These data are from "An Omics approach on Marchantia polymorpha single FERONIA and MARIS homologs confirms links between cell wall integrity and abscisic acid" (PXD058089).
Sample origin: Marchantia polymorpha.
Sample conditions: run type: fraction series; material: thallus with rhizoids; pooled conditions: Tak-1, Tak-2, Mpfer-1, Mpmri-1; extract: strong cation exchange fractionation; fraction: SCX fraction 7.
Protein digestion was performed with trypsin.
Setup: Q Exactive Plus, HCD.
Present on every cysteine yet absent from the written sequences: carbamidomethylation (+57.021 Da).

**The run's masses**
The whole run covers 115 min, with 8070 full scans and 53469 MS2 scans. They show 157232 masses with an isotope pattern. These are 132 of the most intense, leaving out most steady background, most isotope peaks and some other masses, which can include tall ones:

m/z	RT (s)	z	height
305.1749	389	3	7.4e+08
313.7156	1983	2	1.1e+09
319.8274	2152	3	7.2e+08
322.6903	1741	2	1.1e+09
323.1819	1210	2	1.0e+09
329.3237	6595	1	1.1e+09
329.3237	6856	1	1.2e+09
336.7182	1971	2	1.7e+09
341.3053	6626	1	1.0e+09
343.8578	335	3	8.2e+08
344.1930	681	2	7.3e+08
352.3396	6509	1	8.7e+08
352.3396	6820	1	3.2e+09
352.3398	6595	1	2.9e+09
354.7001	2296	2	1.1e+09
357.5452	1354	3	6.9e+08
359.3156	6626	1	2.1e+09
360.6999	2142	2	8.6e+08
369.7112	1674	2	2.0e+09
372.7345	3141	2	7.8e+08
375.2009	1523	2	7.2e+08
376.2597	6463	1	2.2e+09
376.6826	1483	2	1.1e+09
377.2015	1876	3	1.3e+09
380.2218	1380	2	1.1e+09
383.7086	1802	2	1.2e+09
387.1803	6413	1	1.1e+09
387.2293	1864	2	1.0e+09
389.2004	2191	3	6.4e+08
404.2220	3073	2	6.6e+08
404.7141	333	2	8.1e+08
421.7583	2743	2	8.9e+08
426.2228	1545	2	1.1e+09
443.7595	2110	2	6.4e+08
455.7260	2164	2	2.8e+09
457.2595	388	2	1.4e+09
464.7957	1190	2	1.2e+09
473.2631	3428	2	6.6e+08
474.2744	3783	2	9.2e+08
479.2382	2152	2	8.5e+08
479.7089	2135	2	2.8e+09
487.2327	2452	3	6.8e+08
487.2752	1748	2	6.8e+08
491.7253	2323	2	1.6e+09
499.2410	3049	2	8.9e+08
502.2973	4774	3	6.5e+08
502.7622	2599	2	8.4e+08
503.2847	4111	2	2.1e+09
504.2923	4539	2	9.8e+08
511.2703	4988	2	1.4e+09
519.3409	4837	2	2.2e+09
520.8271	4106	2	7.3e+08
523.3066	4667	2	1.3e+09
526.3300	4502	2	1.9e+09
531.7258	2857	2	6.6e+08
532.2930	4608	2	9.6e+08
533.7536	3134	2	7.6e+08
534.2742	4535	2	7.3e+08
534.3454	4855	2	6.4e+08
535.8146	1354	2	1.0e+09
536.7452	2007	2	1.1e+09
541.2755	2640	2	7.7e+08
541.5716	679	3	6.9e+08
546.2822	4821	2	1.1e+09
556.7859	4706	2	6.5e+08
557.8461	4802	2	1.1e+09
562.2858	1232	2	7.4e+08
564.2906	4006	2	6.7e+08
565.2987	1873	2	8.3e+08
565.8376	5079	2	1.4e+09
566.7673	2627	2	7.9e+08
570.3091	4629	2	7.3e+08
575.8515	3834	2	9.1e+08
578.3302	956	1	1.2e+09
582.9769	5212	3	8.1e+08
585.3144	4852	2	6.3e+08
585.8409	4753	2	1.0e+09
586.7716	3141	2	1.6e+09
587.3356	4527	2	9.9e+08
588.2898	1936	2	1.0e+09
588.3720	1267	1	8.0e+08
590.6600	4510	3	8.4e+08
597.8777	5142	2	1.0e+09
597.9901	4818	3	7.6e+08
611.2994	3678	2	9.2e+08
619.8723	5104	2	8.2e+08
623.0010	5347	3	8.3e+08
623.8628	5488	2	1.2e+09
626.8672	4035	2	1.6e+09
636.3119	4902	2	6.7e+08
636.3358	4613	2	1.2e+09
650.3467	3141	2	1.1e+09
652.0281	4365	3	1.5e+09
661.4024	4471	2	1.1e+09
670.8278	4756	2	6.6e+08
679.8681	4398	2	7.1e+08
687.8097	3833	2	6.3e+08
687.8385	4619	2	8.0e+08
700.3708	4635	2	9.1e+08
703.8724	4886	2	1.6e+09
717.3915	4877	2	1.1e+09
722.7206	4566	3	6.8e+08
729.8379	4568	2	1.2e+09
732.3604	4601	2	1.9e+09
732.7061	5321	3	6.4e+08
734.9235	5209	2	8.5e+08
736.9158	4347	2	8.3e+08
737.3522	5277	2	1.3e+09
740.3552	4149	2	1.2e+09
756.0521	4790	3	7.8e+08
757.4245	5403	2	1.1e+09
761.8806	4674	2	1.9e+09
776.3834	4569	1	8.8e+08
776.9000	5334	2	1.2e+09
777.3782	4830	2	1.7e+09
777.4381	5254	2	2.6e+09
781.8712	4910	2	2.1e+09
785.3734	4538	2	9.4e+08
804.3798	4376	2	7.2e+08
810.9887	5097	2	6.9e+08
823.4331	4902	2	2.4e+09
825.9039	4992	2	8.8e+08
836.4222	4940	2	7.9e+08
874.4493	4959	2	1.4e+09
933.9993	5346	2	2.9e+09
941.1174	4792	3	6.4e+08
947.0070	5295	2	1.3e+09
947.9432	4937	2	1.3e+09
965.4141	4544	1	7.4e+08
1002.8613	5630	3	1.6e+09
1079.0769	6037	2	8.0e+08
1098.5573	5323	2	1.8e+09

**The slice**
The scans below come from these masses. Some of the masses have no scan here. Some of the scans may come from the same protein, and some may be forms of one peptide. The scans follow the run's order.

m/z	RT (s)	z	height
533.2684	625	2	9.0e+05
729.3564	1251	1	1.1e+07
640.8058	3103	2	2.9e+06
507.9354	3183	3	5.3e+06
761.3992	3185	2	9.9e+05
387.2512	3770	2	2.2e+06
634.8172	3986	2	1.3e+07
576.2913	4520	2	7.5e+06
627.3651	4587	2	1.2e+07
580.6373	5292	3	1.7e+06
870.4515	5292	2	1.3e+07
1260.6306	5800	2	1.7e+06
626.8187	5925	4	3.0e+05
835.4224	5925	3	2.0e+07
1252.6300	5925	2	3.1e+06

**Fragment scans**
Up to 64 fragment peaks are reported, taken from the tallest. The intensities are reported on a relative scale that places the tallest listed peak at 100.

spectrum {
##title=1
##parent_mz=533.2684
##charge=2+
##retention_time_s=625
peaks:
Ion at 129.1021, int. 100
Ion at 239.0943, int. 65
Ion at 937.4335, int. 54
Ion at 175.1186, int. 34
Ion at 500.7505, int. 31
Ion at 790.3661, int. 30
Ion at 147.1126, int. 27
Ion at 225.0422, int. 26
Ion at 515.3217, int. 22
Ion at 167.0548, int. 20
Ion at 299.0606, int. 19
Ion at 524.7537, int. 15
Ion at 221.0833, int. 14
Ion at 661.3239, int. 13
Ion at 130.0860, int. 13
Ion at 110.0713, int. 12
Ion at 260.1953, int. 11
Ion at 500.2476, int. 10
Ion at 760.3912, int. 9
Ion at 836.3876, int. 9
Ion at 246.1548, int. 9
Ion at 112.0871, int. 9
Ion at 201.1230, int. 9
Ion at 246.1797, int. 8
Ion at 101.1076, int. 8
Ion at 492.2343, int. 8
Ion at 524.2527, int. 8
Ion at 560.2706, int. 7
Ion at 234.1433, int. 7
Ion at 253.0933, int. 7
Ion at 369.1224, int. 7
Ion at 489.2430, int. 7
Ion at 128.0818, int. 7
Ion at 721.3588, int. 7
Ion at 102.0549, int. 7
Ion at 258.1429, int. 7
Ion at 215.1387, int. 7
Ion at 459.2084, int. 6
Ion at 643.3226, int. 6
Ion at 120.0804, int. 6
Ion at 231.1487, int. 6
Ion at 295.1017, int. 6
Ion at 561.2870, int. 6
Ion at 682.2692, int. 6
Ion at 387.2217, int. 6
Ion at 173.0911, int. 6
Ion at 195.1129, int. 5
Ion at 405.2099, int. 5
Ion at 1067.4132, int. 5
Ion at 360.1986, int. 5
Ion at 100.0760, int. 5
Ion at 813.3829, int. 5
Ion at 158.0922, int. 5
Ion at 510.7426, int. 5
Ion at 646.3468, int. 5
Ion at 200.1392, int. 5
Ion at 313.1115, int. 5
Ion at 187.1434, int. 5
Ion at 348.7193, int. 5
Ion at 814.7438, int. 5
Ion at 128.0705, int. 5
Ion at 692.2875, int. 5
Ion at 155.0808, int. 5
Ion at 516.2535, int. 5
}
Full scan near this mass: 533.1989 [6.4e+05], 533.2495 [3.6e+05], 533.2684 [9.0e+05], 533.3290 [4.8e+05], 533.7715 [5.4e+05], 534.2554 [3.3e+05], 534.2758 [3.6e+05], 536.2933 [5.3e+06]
Interpreted peaks:
y8 937.4335
y1 175.1186
y7 790.3661
parent-NH3^2 524.7537
y6 661.3239
R-NH3 immonium 112.0871
a1 101.1076
y5 560.2706
y4 489.2430
E immonium 102.0549
y6-H2O 643.3226
F immonium 120.0804
b3 405.2099
y3 360.1986
y1-NH3 158.0922
Candidates:
1. KFETAEQGR - 0.99

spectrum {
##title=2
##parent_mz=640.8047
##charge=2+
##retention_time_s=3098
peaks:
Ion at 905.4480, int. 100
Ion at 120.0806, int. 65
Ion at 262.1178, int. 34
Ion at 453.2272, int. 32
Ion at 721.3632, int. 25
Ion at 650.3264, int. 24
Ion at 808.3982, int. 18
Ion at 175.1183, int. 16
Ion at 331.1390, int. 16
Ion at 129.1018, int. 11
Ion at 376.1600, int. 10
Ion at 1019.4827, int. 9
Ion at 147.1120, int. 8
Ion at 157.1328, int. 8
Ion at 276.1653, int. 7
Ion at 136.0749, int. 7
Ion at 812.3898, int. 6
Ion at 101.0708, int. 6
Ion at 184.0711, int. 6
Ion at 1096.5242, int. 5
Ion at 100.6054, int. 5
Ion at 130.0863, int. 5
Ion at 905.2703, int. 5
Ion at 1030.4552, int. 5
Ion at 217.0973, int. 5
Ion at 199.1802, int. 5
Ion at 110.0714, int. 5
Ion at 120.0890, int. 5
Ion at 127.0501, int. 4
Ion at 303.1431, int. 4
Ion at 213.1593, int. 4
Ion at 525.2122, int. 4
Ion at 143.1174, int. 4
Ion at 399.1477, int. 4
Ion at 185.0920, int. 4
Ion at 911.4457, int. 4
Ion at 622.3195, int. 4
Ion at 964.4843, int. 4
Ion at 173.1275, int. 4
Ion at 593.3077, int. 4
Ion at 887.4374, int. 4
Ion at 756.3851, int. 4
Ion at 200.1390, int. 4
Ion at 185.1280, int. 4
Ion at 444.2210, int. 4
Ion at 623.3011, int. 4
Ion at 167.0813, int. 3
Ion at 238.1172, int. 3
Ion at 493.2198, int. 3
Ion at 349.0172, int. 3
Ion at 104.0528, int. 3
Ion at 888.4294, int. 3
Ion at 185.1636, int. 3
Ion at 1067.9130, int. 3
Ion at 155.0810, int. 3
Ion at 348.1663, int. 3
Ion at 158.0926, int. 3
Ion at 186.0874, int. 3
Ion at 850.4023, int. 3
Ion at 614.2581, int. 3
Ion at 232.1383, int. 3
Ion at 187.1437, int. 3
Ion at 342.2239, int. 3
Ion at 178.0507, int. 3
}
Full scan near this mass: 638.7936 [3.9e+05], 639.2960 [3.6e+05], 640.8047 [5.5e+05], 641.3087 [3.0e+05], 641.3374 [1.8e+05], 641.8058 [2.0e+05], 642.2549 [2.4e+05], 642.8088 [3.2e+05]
Interpreted peaks:
y9 905.4480
F immonium 120.0806
b3 262.1178
y9^2 453.2272
y7 721.3632
y6 650.3264
y8 808.3982
y1 175.1183
b4 376.1600
y10 1019.4827
y2 276.1653
int(PS) 185.0920
y5 593.3077
y9-H2O 887.4374
y9-H2O^2 444.2210
int(PS-H2O) 167.0813
M immonium 104.0528
a4 348.1663
y1-NH3 158.0926
b7-NH3 614.2581
Candidates:
1. GGFNPSAGSMVTR - 0.99

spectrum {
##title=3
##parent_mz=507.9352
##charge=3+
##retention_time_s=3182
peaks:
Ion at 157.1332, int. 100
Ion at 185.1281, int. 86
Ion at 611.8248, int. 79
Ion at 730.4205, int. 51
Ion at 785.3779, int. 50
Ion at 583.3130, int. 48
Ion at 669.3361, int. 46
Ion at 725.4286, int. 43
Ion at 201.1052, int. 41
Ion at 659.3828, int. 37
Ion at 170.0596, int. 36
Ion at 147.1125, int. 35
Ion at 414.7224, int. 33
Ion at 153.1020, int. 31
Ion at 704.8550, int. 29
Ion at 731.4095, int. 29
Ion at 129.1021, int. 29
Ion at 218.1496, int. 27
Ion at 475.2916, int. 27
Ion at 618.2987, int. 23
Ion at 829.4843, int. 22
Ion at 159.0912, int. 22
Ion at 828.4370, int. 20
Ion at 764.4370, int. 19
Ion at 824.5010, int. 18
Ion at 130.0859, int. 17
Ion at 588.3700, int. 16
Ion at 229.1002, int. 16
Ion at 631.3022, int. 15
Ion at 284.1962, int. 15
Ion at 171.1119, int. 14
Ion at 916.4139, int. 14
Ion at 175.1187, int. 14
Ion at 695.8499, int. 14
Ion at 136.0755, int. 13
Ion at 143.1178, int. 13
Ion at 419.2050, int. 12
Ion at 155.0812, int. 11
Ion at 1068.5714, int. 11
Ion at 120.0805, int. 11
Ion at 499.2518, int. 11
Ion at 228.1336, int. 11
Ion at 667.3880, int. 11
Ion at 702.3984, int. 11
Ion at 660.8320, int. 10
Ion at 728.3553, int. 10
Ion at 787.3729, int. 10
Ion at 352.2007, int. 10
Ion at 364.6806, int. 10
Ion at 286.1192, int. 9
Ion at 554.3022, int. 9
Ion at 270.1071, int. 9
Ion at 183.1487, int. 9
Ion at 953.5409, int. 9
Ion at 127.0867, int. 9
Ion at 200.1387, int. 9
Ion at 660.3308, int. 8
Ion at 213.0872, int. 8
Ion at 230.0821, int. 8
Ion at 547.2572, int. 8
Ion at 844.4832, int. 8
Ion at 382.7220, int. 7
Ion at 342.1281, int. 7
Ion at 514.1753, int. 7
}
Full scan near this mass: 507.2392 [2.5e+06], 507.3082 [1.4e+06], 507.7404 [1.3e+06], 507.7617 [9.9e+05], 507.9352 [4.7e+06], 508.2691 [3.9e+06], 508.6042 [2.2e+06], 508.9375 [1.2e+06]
Interpreted peaks:
a2 157.1332
b2 185.1281
y12^2 611.8248
y11^2 583.3130
y13^2 669.3361
y7 725.4286
y1 147.1125
y14^2 704.8550
y1-H2O 129.1021
y2 218.1496
y5 475.2916
y8 824.5010
y1-NH3 130.0859
y6 588.3700
int(LG) 171.1119
b9-H2O 916.4139
y14-H2O^2 695.8499
int(LG-CO) 143.1178
int(GP) 155.0812
y10 1068.5714
y13-H2O^2 isotope 660.8320
int(DGP) 270.1071
y9 953.5409
int(GP-CO) 127.0867
y2-H2O 200.1387
y13-H2O^2 660.3308
int(PD) 213.0872
int(PDE) 342.1281
Candidates:
1. IADGPDEVHLGTVAK - 0.99

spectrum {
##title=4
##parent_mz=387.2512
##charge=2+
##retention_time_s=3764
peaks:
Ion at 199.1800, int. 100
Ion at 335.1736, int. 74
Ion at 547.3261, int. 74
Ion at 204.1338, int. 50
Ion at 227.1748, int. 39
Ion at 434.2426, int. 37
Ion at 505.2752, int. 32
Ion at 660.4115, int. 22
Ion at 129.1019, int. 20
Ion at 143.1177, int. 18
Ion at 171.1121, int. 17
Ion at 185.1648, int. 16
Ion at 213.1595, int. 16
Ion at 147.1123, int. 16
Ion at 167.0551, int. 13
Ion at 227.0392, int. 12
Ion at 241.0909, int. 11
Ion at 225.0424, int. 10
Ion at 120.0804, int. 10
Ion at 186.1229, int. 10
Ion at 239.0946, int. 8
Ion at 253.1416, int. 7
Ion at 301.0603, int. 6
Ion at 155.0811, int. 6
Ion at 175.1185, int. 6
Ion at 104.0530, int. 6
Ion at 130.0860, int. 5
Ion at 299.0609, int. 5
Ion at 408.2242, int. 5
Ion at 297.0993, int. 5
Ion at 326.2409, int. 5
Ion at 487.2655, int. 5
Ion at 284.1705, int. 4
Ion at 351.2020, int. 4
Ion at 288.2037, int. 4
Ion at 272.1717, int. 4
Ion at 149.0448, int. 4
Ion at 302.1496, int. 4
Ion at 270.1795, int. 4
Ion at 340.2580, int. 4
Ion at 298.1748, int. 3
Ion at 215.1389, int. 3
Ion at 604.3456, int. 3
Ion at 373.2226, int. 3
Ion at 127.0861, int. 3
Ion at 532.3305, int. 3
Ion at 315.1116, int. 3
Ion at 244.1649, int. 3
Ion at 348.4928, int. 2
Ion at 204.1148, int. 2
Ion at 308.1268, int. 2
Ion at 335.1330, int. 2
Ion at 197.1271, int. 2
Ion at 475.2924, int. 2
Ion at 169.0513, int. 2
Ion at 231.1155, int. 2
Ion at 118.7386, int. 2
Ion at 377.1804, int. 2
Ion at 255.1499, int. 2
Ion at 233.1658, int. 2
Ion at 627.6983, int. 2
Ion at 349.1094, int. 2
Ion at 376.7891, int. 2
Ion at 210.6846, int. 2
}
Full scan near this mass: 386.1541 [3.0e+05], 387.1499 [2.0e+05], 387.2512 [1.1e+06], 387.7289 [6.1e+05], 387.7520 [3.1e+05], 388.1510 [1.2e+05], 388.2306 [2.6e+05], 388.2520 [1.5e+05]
Interpreted peaks:
a2 199.1800
y3 335.1736
y5 547.3261
y2 204.1338
b2 227.1748
y4 434.2426
y6 660.4115
y1-H2O 129.1019
int(IV-CO) 185.1648
int(IV) 213.1595
y1 147.1123
y2-H2O 186.1229
M immonium 104.0530
y1-NH3 130.0860
int(LIV) 326.2409
b3 340.2580
int(VM) 231.1155
Candidates:
1. LLIVMGK - 0.99
Apparently also in the isolation window: GLVPGFGK (2+, m/z 387.73): b2 171.1121, b3 270.1795, y3 351.2020, y4 408.2242, y5 505.2752, y6 604.3456

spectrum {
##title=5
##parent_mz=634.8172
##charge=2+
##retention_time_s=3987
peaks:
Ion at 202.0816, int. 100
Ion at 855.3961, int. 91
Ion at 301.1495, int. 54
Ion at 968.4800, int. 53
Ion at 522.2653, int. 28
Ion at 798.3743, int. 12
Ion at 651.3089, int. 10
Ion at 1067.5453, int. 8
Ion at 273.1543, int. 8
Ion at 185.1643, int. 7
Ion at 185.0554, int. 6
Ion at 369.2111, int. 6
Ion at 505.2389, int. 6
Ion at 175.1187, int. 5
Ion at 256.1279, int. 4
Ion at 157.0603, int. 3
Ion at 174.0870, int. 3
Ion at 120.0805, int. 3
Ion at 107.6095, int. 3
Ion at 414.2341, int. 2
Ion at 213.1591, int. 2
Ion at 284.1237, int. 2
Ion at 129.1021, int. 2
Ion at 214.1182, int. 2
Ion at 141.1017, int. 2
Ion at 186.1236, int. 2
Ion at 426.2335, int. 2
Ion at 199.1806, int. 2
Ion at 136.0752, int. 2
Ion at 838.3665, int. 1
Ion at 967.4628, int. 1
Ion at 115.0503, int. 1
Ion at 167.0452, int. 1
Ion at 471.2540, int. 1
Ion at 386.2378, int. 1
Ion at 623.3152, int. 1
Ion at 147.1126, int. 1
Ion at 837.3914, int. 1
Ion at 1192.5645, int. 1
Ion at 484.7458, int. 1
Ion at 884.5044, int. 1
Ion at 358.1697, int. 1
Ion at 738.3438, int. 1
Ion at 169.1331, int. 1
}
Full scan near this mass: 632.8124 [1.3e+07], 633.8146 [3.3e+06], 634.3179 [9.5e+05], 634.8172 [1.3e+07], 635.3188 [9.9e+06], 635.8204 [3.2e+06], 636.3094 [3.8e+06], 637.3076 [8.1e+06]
Interpreted peaks:
b2 202.0816
y7 855.3961
b3 301.1495
y8 968.4800
y4 522.2653
y6 798.3743
y5 651.3089
y9 1067.5453
a3 273.1543
int(VI-CO) 185.1643
b2-NH3 185.0554
y4-NH3 505.2389
y1 175.1187
a2 174.0870
F immonium 120.0805
b4 414.2341
int(VI) 213.1591
b3-NH3 284.1237
int(NV) 214.1182
int(NV-CO) 186.1236
Y immonium 136.0752
y7-NH3 838.3665
b5 471.2540
a4 386.2378
y7-H2O 837.3914
y8^2 484.7458
Candidates:
1. SNVIGFEPSYR - 0.99

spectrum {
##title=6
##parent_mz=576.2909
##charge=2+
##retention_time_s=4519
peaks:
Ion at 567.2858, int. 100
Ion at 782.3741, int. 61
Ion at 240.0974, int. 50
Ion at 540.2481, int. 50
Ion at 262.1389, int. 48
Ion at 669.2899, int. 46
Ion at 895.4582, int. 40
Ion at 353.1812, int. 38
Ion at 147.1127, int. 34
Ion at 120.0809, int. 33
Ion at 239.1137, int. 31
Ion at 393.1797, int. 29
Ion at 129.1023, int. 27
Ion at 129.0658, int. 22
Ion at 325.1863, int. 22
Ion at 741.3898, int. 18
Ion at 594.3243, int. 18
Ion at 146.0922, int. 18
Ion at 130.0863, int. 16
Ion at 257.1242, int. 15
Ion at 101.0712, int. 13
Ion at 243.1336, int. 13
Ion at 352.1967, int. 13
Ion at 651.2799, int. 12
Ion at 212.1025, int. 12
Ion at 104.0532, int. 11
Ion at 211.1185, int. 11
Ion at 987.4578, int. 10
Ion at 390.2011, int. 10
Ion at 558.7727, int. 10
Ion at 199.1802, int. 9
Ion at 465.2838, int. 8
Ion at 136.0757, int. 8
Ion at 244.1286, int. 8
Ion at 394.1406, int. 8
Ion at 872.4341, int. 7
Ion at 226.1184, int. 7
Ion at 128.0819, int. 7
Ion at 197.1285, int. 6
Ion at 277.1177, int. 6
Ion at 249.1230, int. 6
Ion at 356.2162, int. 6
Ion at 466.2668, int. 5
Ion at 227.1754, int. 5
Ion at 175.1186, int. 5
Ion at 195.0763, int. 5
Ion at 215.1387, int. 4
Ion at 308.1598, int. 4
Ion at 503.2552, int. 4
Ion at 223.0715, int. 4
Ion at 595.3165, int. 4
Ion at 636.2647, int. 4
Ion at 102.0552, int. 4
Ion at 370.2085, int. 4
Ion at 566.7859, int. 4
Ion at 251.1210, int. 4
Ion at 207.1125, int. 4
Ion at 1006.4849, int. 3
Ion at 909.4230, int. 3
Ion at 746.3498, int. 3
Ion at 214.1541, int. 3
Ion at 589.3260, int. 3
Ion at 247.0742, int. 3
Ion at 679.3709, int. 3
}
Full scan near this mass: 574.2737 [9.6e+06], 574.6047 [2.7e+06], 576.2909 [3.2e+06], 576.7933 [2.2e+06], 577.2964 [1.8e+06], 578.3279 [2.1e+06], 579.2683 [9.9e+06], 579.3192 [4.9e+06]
Interpreted peaks:
parent-H2O^2 567.2858
y6 782.3741
b2-NH3 240.0974
y4 540.2481
y2 262.1389
y5 669.2899
y7 895.4582
b3-NH3 353.1812
y1 147.1127
F immonium 120.0809
b2-H2O 239.1137
y3 393.1797
y1-H2O 129.1023
b6-H2O 741.3898
b5-H2O 594.3243
y1-NH3 130.0863
b2 257.1242
a1 101.0712
int(LE) 243.1336
b3-H2O 352.1967
y5-H2O 651.2799
M immonium 104.0532
b8-H2O 987.4578
int(LEF) 390.2011
int(IL-CO) 199.1802
b4-H2O 465.2838
y2-H2O 244.1286
int(FMD) 394.1406
b7-H2O 872.4341
int(EF) 277.1177
int(EF-CO) 249.1230
int(ILE) 356.2162
b4-NH3 466.2668
int(IL) 227.1754
int(LE-CO) 215.1387
y8-H2O^2 503.2552
E immonium 102.0552
b3 370.2085
y8-NH3 1006.4849
int(MD) 247.0742
Candidates:
1. QQILEFMDK - 0.99

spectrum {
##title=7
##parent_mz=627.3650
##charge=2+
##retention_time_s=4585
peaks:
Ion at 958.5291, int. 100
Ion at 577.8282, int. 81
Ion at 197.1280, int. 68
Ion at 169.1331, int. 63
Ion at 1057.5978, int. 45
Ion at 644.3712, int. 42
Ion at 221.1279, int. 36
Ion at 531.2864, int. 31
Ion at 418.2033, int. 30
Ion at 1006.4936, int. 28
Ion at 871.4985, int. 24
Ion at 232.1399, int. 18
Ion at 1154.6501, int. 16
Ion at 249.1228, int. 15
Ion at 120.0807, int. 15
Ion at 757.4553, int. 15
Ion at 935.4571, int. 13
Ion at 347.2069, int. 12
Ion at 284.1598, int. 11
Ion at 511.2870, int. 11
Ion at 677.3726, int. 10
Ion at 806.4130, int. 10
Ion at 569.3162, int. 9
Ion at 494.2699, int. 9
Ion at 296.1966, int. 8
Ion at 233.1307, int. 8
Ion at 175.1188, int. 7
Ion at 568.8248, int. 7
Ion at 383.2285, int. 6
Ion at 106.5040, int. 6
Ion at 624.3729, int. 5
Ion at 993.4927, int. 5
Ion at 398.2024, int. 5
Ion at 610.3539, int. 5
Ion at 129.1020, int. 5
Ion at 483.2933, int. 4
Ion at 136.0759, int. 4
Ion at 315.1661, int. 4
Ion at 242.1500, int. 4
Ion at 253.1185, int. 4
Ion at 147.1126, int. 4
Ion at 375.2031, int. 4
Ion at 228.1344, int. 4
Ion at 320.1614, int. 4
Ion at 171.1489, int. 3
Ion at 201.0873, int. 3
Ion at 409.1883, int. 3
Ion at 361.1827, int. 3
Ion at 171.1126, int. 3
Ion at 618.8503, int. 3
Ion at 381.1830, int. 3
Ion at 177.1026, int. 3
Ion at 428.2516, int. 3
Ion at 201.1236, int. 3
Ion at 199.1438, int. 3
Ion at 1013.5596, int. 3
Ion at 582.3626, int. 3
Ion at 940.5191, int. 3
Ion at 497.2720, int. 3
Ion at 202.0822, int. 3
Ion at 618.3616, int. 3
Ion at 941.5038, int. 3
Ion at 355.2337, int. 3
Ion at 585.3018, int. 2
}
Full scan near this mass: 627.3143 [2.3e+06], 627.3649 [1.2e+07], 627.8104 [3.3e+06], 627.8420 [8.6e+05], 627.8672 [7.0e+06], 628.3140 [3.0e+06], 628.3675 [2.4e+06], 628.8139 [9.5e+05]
Interpreted peaks:
y9 958.5291
y11^2 577.8282
b2 197.1280
a2 169.1331
y10 1057.5978
y6 644.3712
y5 531.2864
y4 418.2033
y8 871.4985
y2 232.1399
y11 1154.6501
y7 757.4553
int(PVS) 284.1598
int(PVSNL) 511.2870
y11-NH3^2 569.3162
b3 296.1966
y1 175.1188
y11-H2O^2 568.8248
b4 383.2285
int(PVSNLL) 624.3729
int(PVSN) 398.2024
b6 610.3539
int(SNL) 315.1661
int(NL) 228.1344
y3 361.1827
int(LG) 171.1126
parent-NH3^2 618.8503
int(SNLL) 428.2516
a6 582.3626
y9-H2O 940.5191
b5 497.2720
int(SN) 202.0822
parent-H2O^2 618.3616
y9-NH3 941.5038
a4 355.2337
Candidates:
1. VPVSNLLLGEGR - 0.99

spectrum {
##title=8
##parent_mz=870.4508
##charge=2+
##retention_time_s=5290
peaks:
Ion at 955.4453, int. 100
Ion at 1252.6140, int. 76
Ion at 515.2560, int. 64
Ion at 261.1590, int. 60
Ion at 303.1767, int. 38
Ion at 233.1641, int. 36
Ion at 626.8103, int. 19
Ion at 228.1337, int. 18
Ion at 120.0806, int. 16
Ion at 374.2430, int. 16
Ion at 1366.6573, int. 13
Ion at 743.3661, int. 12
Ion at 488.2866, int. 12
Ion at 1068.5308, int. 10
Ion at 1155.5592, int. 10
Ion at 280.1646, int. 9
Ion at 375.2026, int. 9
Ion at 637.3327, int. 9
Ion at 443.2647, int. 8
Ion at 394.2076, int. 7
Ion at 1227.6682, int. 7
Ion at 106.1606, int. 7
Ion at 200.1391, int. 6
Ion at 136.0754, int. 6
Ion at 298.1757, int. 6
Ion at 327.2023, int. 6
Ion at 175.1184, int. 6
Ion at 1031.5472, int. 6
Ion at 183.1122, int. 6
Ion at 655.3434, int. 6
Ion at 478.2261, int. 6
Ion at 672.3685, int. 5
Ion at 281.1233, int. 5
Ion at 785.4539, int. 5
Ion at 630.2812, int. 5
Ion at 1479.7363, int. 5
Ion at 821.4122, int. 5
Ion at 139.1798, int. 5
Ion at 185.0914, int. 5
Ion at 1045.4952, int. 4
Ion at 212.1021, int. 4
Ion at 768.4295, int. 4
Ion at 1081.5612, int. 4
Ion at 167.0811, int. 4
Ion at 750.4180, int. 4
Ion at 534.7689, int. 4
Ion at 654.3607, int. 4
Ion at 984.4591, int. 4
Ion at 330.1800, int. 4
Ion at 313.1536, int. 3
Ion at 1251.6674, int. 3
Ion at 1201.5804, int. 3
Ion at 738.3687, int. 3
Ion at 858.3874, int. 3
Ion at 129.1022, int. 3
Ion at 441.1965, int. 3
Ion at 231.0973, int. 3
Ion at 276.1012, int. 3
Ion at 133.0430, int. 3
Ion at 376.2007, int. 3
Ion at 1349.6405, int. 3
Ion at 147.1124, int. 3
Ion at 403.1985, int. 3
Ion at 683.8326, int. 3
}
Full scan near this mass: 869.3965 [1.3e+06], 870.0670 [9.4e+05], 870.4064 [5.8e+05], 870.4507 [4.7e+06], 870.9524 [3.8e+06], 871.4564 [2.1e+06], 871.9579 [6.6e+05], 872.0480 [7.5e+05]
Interpreted peaks:
y8 955.4453
y11 1252.6140
y4 515.2560
b2 261.1590
y2 303.1767
a2 233.1641
y11^2 626.8103
int(LN) 228.1337
F immonium 120.0806
b3 374.2430
y12 1366.6573
y6 743.3661
b4 488.2866
y9 1068.5308
y10 1155.5592
int(PSL-H2O) 280.1646
int(FLN) 375.2026
int(LN-CO) 200.1391
int(PSL) 298.1757
y1 175.1184
b6-NH3 655.3434
y8^2 478.2261
b6 672.3685
b7 785.4539
y5 630.2812
y13 1479.7363
int(PS) 185.0914
int(NP) 212.1021
b7-NH3 768.4295
int(PS-H2O) 167.0811
y9^2 534.7689
b6-H2O 654.3607
y7 858.3874
int(PDLD) 441.1965
y12-NH3 1349.6405
y12^2 683.8326
Candidates:
1. LFLNPSLPDLDPDQR - 0.99

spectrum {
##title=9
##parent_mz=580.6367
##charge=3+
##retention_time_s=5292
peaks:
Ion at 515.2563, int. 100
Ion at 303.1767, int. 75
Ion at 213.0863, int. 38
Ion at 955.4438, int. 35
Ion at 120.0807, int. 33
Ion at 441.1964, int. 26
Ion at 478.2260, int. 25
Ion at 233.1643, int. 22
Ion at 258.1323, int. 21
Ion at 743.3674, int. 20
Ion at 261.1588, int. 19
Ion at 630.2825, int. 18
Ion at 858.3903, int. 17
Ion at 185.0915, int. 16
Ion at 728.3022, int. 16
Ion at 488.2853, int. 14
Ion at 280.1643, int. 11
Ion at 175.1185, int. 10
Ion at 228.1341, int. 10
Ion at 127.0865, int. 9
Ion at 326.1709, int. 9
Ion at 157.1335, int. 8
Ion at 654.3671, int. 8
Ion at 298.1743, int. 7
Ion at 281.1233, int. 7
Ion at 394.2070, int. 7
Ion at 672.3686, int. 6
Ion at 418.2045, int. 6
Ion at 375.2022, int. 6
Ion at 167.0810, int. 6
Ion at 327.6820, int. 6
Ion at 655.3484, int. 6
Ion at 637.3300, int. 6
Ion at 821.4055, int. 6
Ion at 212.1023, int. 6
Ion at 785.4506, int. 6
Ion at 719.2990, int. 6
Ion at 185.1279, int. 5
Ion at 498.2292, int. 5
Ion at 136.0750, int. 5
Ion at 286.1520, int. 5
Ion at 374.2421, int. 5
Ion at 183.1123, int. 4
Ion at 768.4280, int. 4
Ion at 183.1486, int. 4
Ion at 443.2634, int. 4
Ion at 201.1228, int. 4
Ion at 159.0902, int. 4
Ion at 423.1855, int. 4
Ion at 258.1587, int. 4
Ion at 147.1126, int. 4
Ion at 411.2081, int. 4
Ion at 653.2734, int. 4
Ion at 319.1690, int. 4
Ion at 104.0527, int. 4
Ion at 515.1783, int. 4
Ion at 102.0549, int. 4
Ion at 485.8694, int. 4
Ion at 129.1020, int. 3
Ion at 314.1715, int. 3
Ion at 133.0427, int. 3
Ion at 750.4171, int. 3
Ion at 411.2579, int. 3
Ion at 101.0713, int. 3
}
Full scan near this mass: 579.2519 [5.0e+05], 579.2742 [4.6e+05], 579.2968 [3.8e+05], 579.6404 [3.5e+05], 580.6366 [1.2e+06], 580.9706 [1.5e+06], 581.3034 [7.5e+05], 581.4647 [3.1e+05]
The same neutral mass as scan 8, in a different charge state and at about the same time. Recurring here: scan 8's y1, y2, y4, y5, y6, y7, y8 and y8^2.
Interpreted peaks:
y4 515.2563
y2 303.1767
int(PD) 213.0863
y8 955.4438
F immonium 120.0807
int(PDLD) 441.1964
y8^2 478.2260
a2 233.1643
y4^2 258.1323
y6 743.3674
b2 261.1588
y5 630.2825
y7 858.3903
int(PS) 185.0915
b4 488.2853
int(PSL-H2O) 280.1643
y1 175.1185
int(LN) 228.1341
int(LPD) 326.1709
int(PSL) 298.1743
b6 672.3686
y3 418.2045
int(FLN) 375.2022
int(PS-H2O) 167.0810
b6-NH3 655.3484
int(NP) 212.1023
b7 785.4506
y4-NH3 498.2292
y2-NH3 286.1520
b3 374.2421
int(SL-H2O) 183.1123
b7-NH3 768.4280
int(SL) 201.1228
int(PDLDPD) 653.2734
Q immonium 101.0713
Candidates:
1. LFLNPSLPDLDPDQR - 0.99

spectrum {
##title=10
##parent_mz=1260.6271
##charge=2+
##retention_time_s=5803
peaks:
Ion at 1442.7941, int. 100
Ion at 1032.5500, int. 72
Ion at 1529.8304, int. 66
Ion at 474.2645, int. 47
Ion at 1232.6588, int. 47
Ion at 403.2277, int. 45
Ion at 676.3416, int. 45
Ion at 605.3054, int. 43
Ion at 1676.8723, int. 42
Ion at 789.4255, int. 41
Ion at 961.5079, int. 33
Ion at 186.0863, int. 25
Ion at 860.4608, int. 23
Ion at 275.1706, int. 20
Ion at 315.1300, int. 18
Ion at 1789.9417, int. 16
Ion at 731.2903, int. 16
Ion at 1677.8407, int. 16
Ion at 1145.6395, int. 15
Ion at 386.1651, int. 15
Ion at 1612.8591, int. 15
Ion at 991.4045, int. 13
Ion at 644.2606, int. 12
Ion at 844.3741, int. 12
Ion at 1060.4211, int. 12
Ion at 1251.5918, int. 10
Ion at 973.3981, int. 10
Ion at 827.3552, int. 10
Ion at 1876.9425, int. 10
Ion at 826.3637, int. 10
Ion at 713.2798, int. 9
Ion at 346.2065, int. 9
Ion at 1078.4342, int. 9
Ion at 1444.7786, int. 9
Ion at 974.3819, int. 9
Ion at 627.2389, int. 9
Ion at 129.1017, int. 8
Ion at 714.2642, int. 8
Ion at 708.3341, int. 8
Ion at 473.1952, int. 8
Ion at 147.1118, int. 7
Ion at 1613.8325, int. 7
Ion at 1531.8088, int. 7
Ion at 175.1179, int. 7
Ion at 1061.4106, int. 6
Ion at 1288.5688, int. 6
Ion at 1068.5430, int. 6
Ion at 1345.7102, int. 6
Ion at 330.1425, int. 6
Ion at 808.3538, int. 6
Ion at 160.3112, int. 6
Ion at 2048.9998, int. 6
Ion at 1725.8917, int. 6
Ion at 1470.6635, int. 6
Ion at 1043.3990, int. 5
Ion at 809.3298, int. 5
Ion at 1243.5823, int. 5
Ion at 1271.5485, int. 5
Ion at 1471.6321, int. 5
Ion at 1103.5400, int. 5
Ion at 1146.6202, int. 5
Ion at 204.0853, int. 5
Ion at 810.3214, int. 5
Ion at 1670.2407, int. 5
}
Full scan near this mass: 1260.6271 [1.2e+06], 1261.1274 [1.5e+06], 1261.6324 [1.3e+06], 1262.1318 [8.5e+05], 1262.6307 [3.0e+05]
Interpreted peaks:
y16 1442.7941
y12 1032.5500
y17 1529.8304
y6 474.2645
y14 1232.6588
y5 403.2277
y8 676.3416
y7 605.3054
y18 1676.8723
y9 789.4255
y11 961.5079
b2 186.0863
y10 860.4608
y3 275.1706
b3 315.1300
y19 1789.9417
b8 731.2903
b4 386.1651
y18-CH4SO 1612.8591
b10 991.4045
b7 644.2606
b9 844.3741
b11-H2O 1060.4211
b10-H2O 973.3981
b9-NH3 827.3552
b9-H2O 826.3637
b8-H2O 713.2798
y4 346.2065
b11 1078.4342
b10-NH3 974.3819
b7-NH3 627.2389
y1-H2O 129.1017
b8-NH3 714.2642
b5 473.1952
y1 147.1118
b11-NH3 1061.4106
b13 1288.5688
b13-NH3 1271.5485
Candidates:
1. NAEASGNSLM[+15.9949]SPISIATALAMAGAGAK - 0.99

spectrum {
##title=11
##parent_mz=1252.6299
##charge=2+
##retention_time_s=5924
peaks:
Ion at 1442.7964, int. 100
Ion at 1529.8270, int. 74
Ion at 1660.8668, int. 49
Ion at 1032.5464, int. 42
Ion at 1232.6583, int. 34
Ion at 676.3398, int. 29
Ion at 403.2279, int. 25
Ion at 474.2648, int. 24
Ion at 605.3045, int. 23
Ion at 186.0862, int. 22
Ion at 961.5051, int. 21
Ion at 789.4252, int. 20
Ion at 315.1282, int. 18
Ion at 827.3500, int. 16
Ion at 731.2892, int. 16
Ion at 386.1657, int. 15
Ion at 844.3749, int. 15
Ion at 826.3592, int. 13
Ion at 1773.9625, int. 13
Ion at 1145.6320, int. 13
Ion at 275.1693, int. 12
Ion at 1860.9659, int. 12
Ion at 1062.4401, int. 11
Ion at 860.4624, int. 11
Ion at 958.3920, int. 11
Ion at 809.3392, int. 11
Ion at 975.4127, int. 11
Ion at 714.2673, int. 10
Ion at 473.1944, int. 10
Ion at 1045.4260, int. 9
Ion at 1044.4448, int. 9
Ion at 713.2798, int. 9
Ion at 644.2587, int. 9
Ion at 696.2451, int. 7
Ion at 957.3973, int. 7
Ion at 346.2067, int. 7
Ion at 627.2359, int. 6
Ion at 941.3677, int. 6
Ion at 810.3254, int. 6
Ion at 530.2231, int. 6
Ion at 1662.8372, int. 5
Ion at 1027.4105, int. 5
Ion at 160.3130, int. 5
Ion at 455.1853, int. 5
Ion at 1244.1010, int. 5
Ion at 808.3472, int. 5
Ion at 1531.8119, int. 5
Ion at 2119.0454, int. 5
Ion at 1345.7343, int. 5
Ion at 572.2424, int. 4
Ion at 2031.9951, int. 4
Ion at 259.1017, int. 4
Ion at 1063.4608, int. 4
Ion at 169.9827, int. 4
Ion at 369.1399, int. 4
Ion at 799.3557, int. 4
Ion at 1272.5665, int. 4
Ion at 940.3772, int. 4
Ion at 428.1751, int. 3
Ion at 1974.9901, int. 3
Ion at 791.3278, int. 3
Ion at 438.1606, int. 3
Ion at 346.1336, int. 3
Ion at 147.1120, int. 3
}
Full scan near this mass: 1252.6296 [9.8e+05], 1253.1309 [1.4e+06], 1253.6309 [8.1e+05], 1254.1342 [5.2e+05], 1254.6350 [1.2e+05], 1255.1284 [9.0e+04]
Compared with scan 10, this peptide measures about 15.99 Da lighter. Shared peaks include that scan's y8, y9, y10, y11, y12, y14, y16 and y17. Shifted by that mass: that scan's b10 to 975.4127, b11 to 1062.4401, y18 to 1660.8668, y19 to 1773.9625.
Interpreted peaks:
y16 1442.7964
y17 1529.8270
y18 1660.8668
y12 1032.5464
y14 1232.6583
y8 676.3398
y5 403.2279
y6 474.2648
y7 605.3045
b2 186.0862
y11 961.5051
y9 789.4252
b3 315.1282
b9-NH3 827.3500
b8 731.2892
b4 386.1657
b9 844.3749
b9-H2O 826.3592
y19 1773.9625
y13 1145.6320
y3 275.1693
y20 1860.9659
b11 1062.4401
y10 860.4624
b10-NH3 958.3920
b10 975.4127
b8-NH3 714.2673
b5 473.1944
b11-NH3 1045.4260
b11-H2O 1044.4448
b8-H2O 713.2798
b7 644.2587
b10-H2O 957.3973
y4 346.2067
b7-NH3 627.2359
b6 530.2231
b5-H2O 455.1853
parent-NH3^2 1244.1010
y15 1345.7343
int(SGN) 259.1017
b4-NH3 369.1399
int(SGNS) 346.1336
y1 147.1120
Candidates:
1. NAEASGNSLMSPISIATALAMAGAGAK - 0.99

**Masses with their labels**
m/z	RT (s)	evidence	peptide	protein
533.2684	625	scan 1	KFETAEQGR	BHLH domain-containing protein (A0A176WTB0)
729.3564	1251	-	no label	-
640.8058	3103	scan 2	GGFNPSAGSMVTR	BHLH domain-containing protein (A0A176WTB0)
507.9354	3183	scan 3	IADGPDEVHLGTVAK	Acyl-CoA dehydrogenase family member 11 (A0A176VXF5)
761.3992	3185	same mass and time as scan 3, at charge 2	IADGPDEVHLGTVAK	Acyl-CoA dehydrogenase family member 11 (A0A176VXF5)
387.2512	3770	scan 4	LLIVMGK	Acyl-CoA dehydrogenase family member 11 (A0A176VXF5)
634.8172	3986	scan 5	SNVIGFEPSYR	Acyl-CoA dehydrogenase family member 11 (A0A176VXF5)
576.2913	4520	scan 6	QQILEFMDK	Acyl-CoA dehydrogenase family member 11 (A0A176VXF5)
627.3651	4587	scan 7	VPVSNLLLGEGR	Acyl-CoA dehydrogenase family member 11 (A0A176VXF5)
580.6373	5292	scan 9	LFLNPSLPDLDPDQR	Acyl-CoA dehydrogenase family member 11 (A0A176VXF5)
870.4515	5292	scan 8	LFLNPSLPDLDPDQR	Acyl-CoA dehydrogenase family member 11 (A0A176VXF5)
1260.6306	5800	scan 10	NAEASGNSLM[+15.9949]SPISIATALAMAGAGAK	Serpin domain-containing protein (A0AAF6AJY0)
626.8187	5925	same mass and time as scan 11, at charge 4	NAEASGNSLMSPISIATALAMAGAGAK	Serpin domain-containing protein (A0AAF6AJY0)
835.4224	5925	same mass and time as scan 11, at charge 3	NAEASGNSLMSPISIATALAMAGAGAK	Serpin domain-containing protein (A0AAF6AJY0)
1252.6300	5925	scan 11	NAEASGNSLMSPISIATALAMAGAGAK	Serpin domain-containing protein (A0AAF6AJY0)

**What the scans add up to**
- Scans 1 and 2: 2 peptides of BHLH domain-containing protein (AXG93_1154s2110, A0A176WTB0). These scans cover residues 227-239 and 448-456 of its 850 residues.
- Scans 3, 4, 5, 6, 7, 8 and 9: 6 peptides of Acyl-CoA dehydrogenase family member 11 (AXG93_1543s1150, A0A176VXF5). These scans cover residues 130-144, 384-394, 400-408, 588-594, 645-656 and 789-803 of its 813 residues.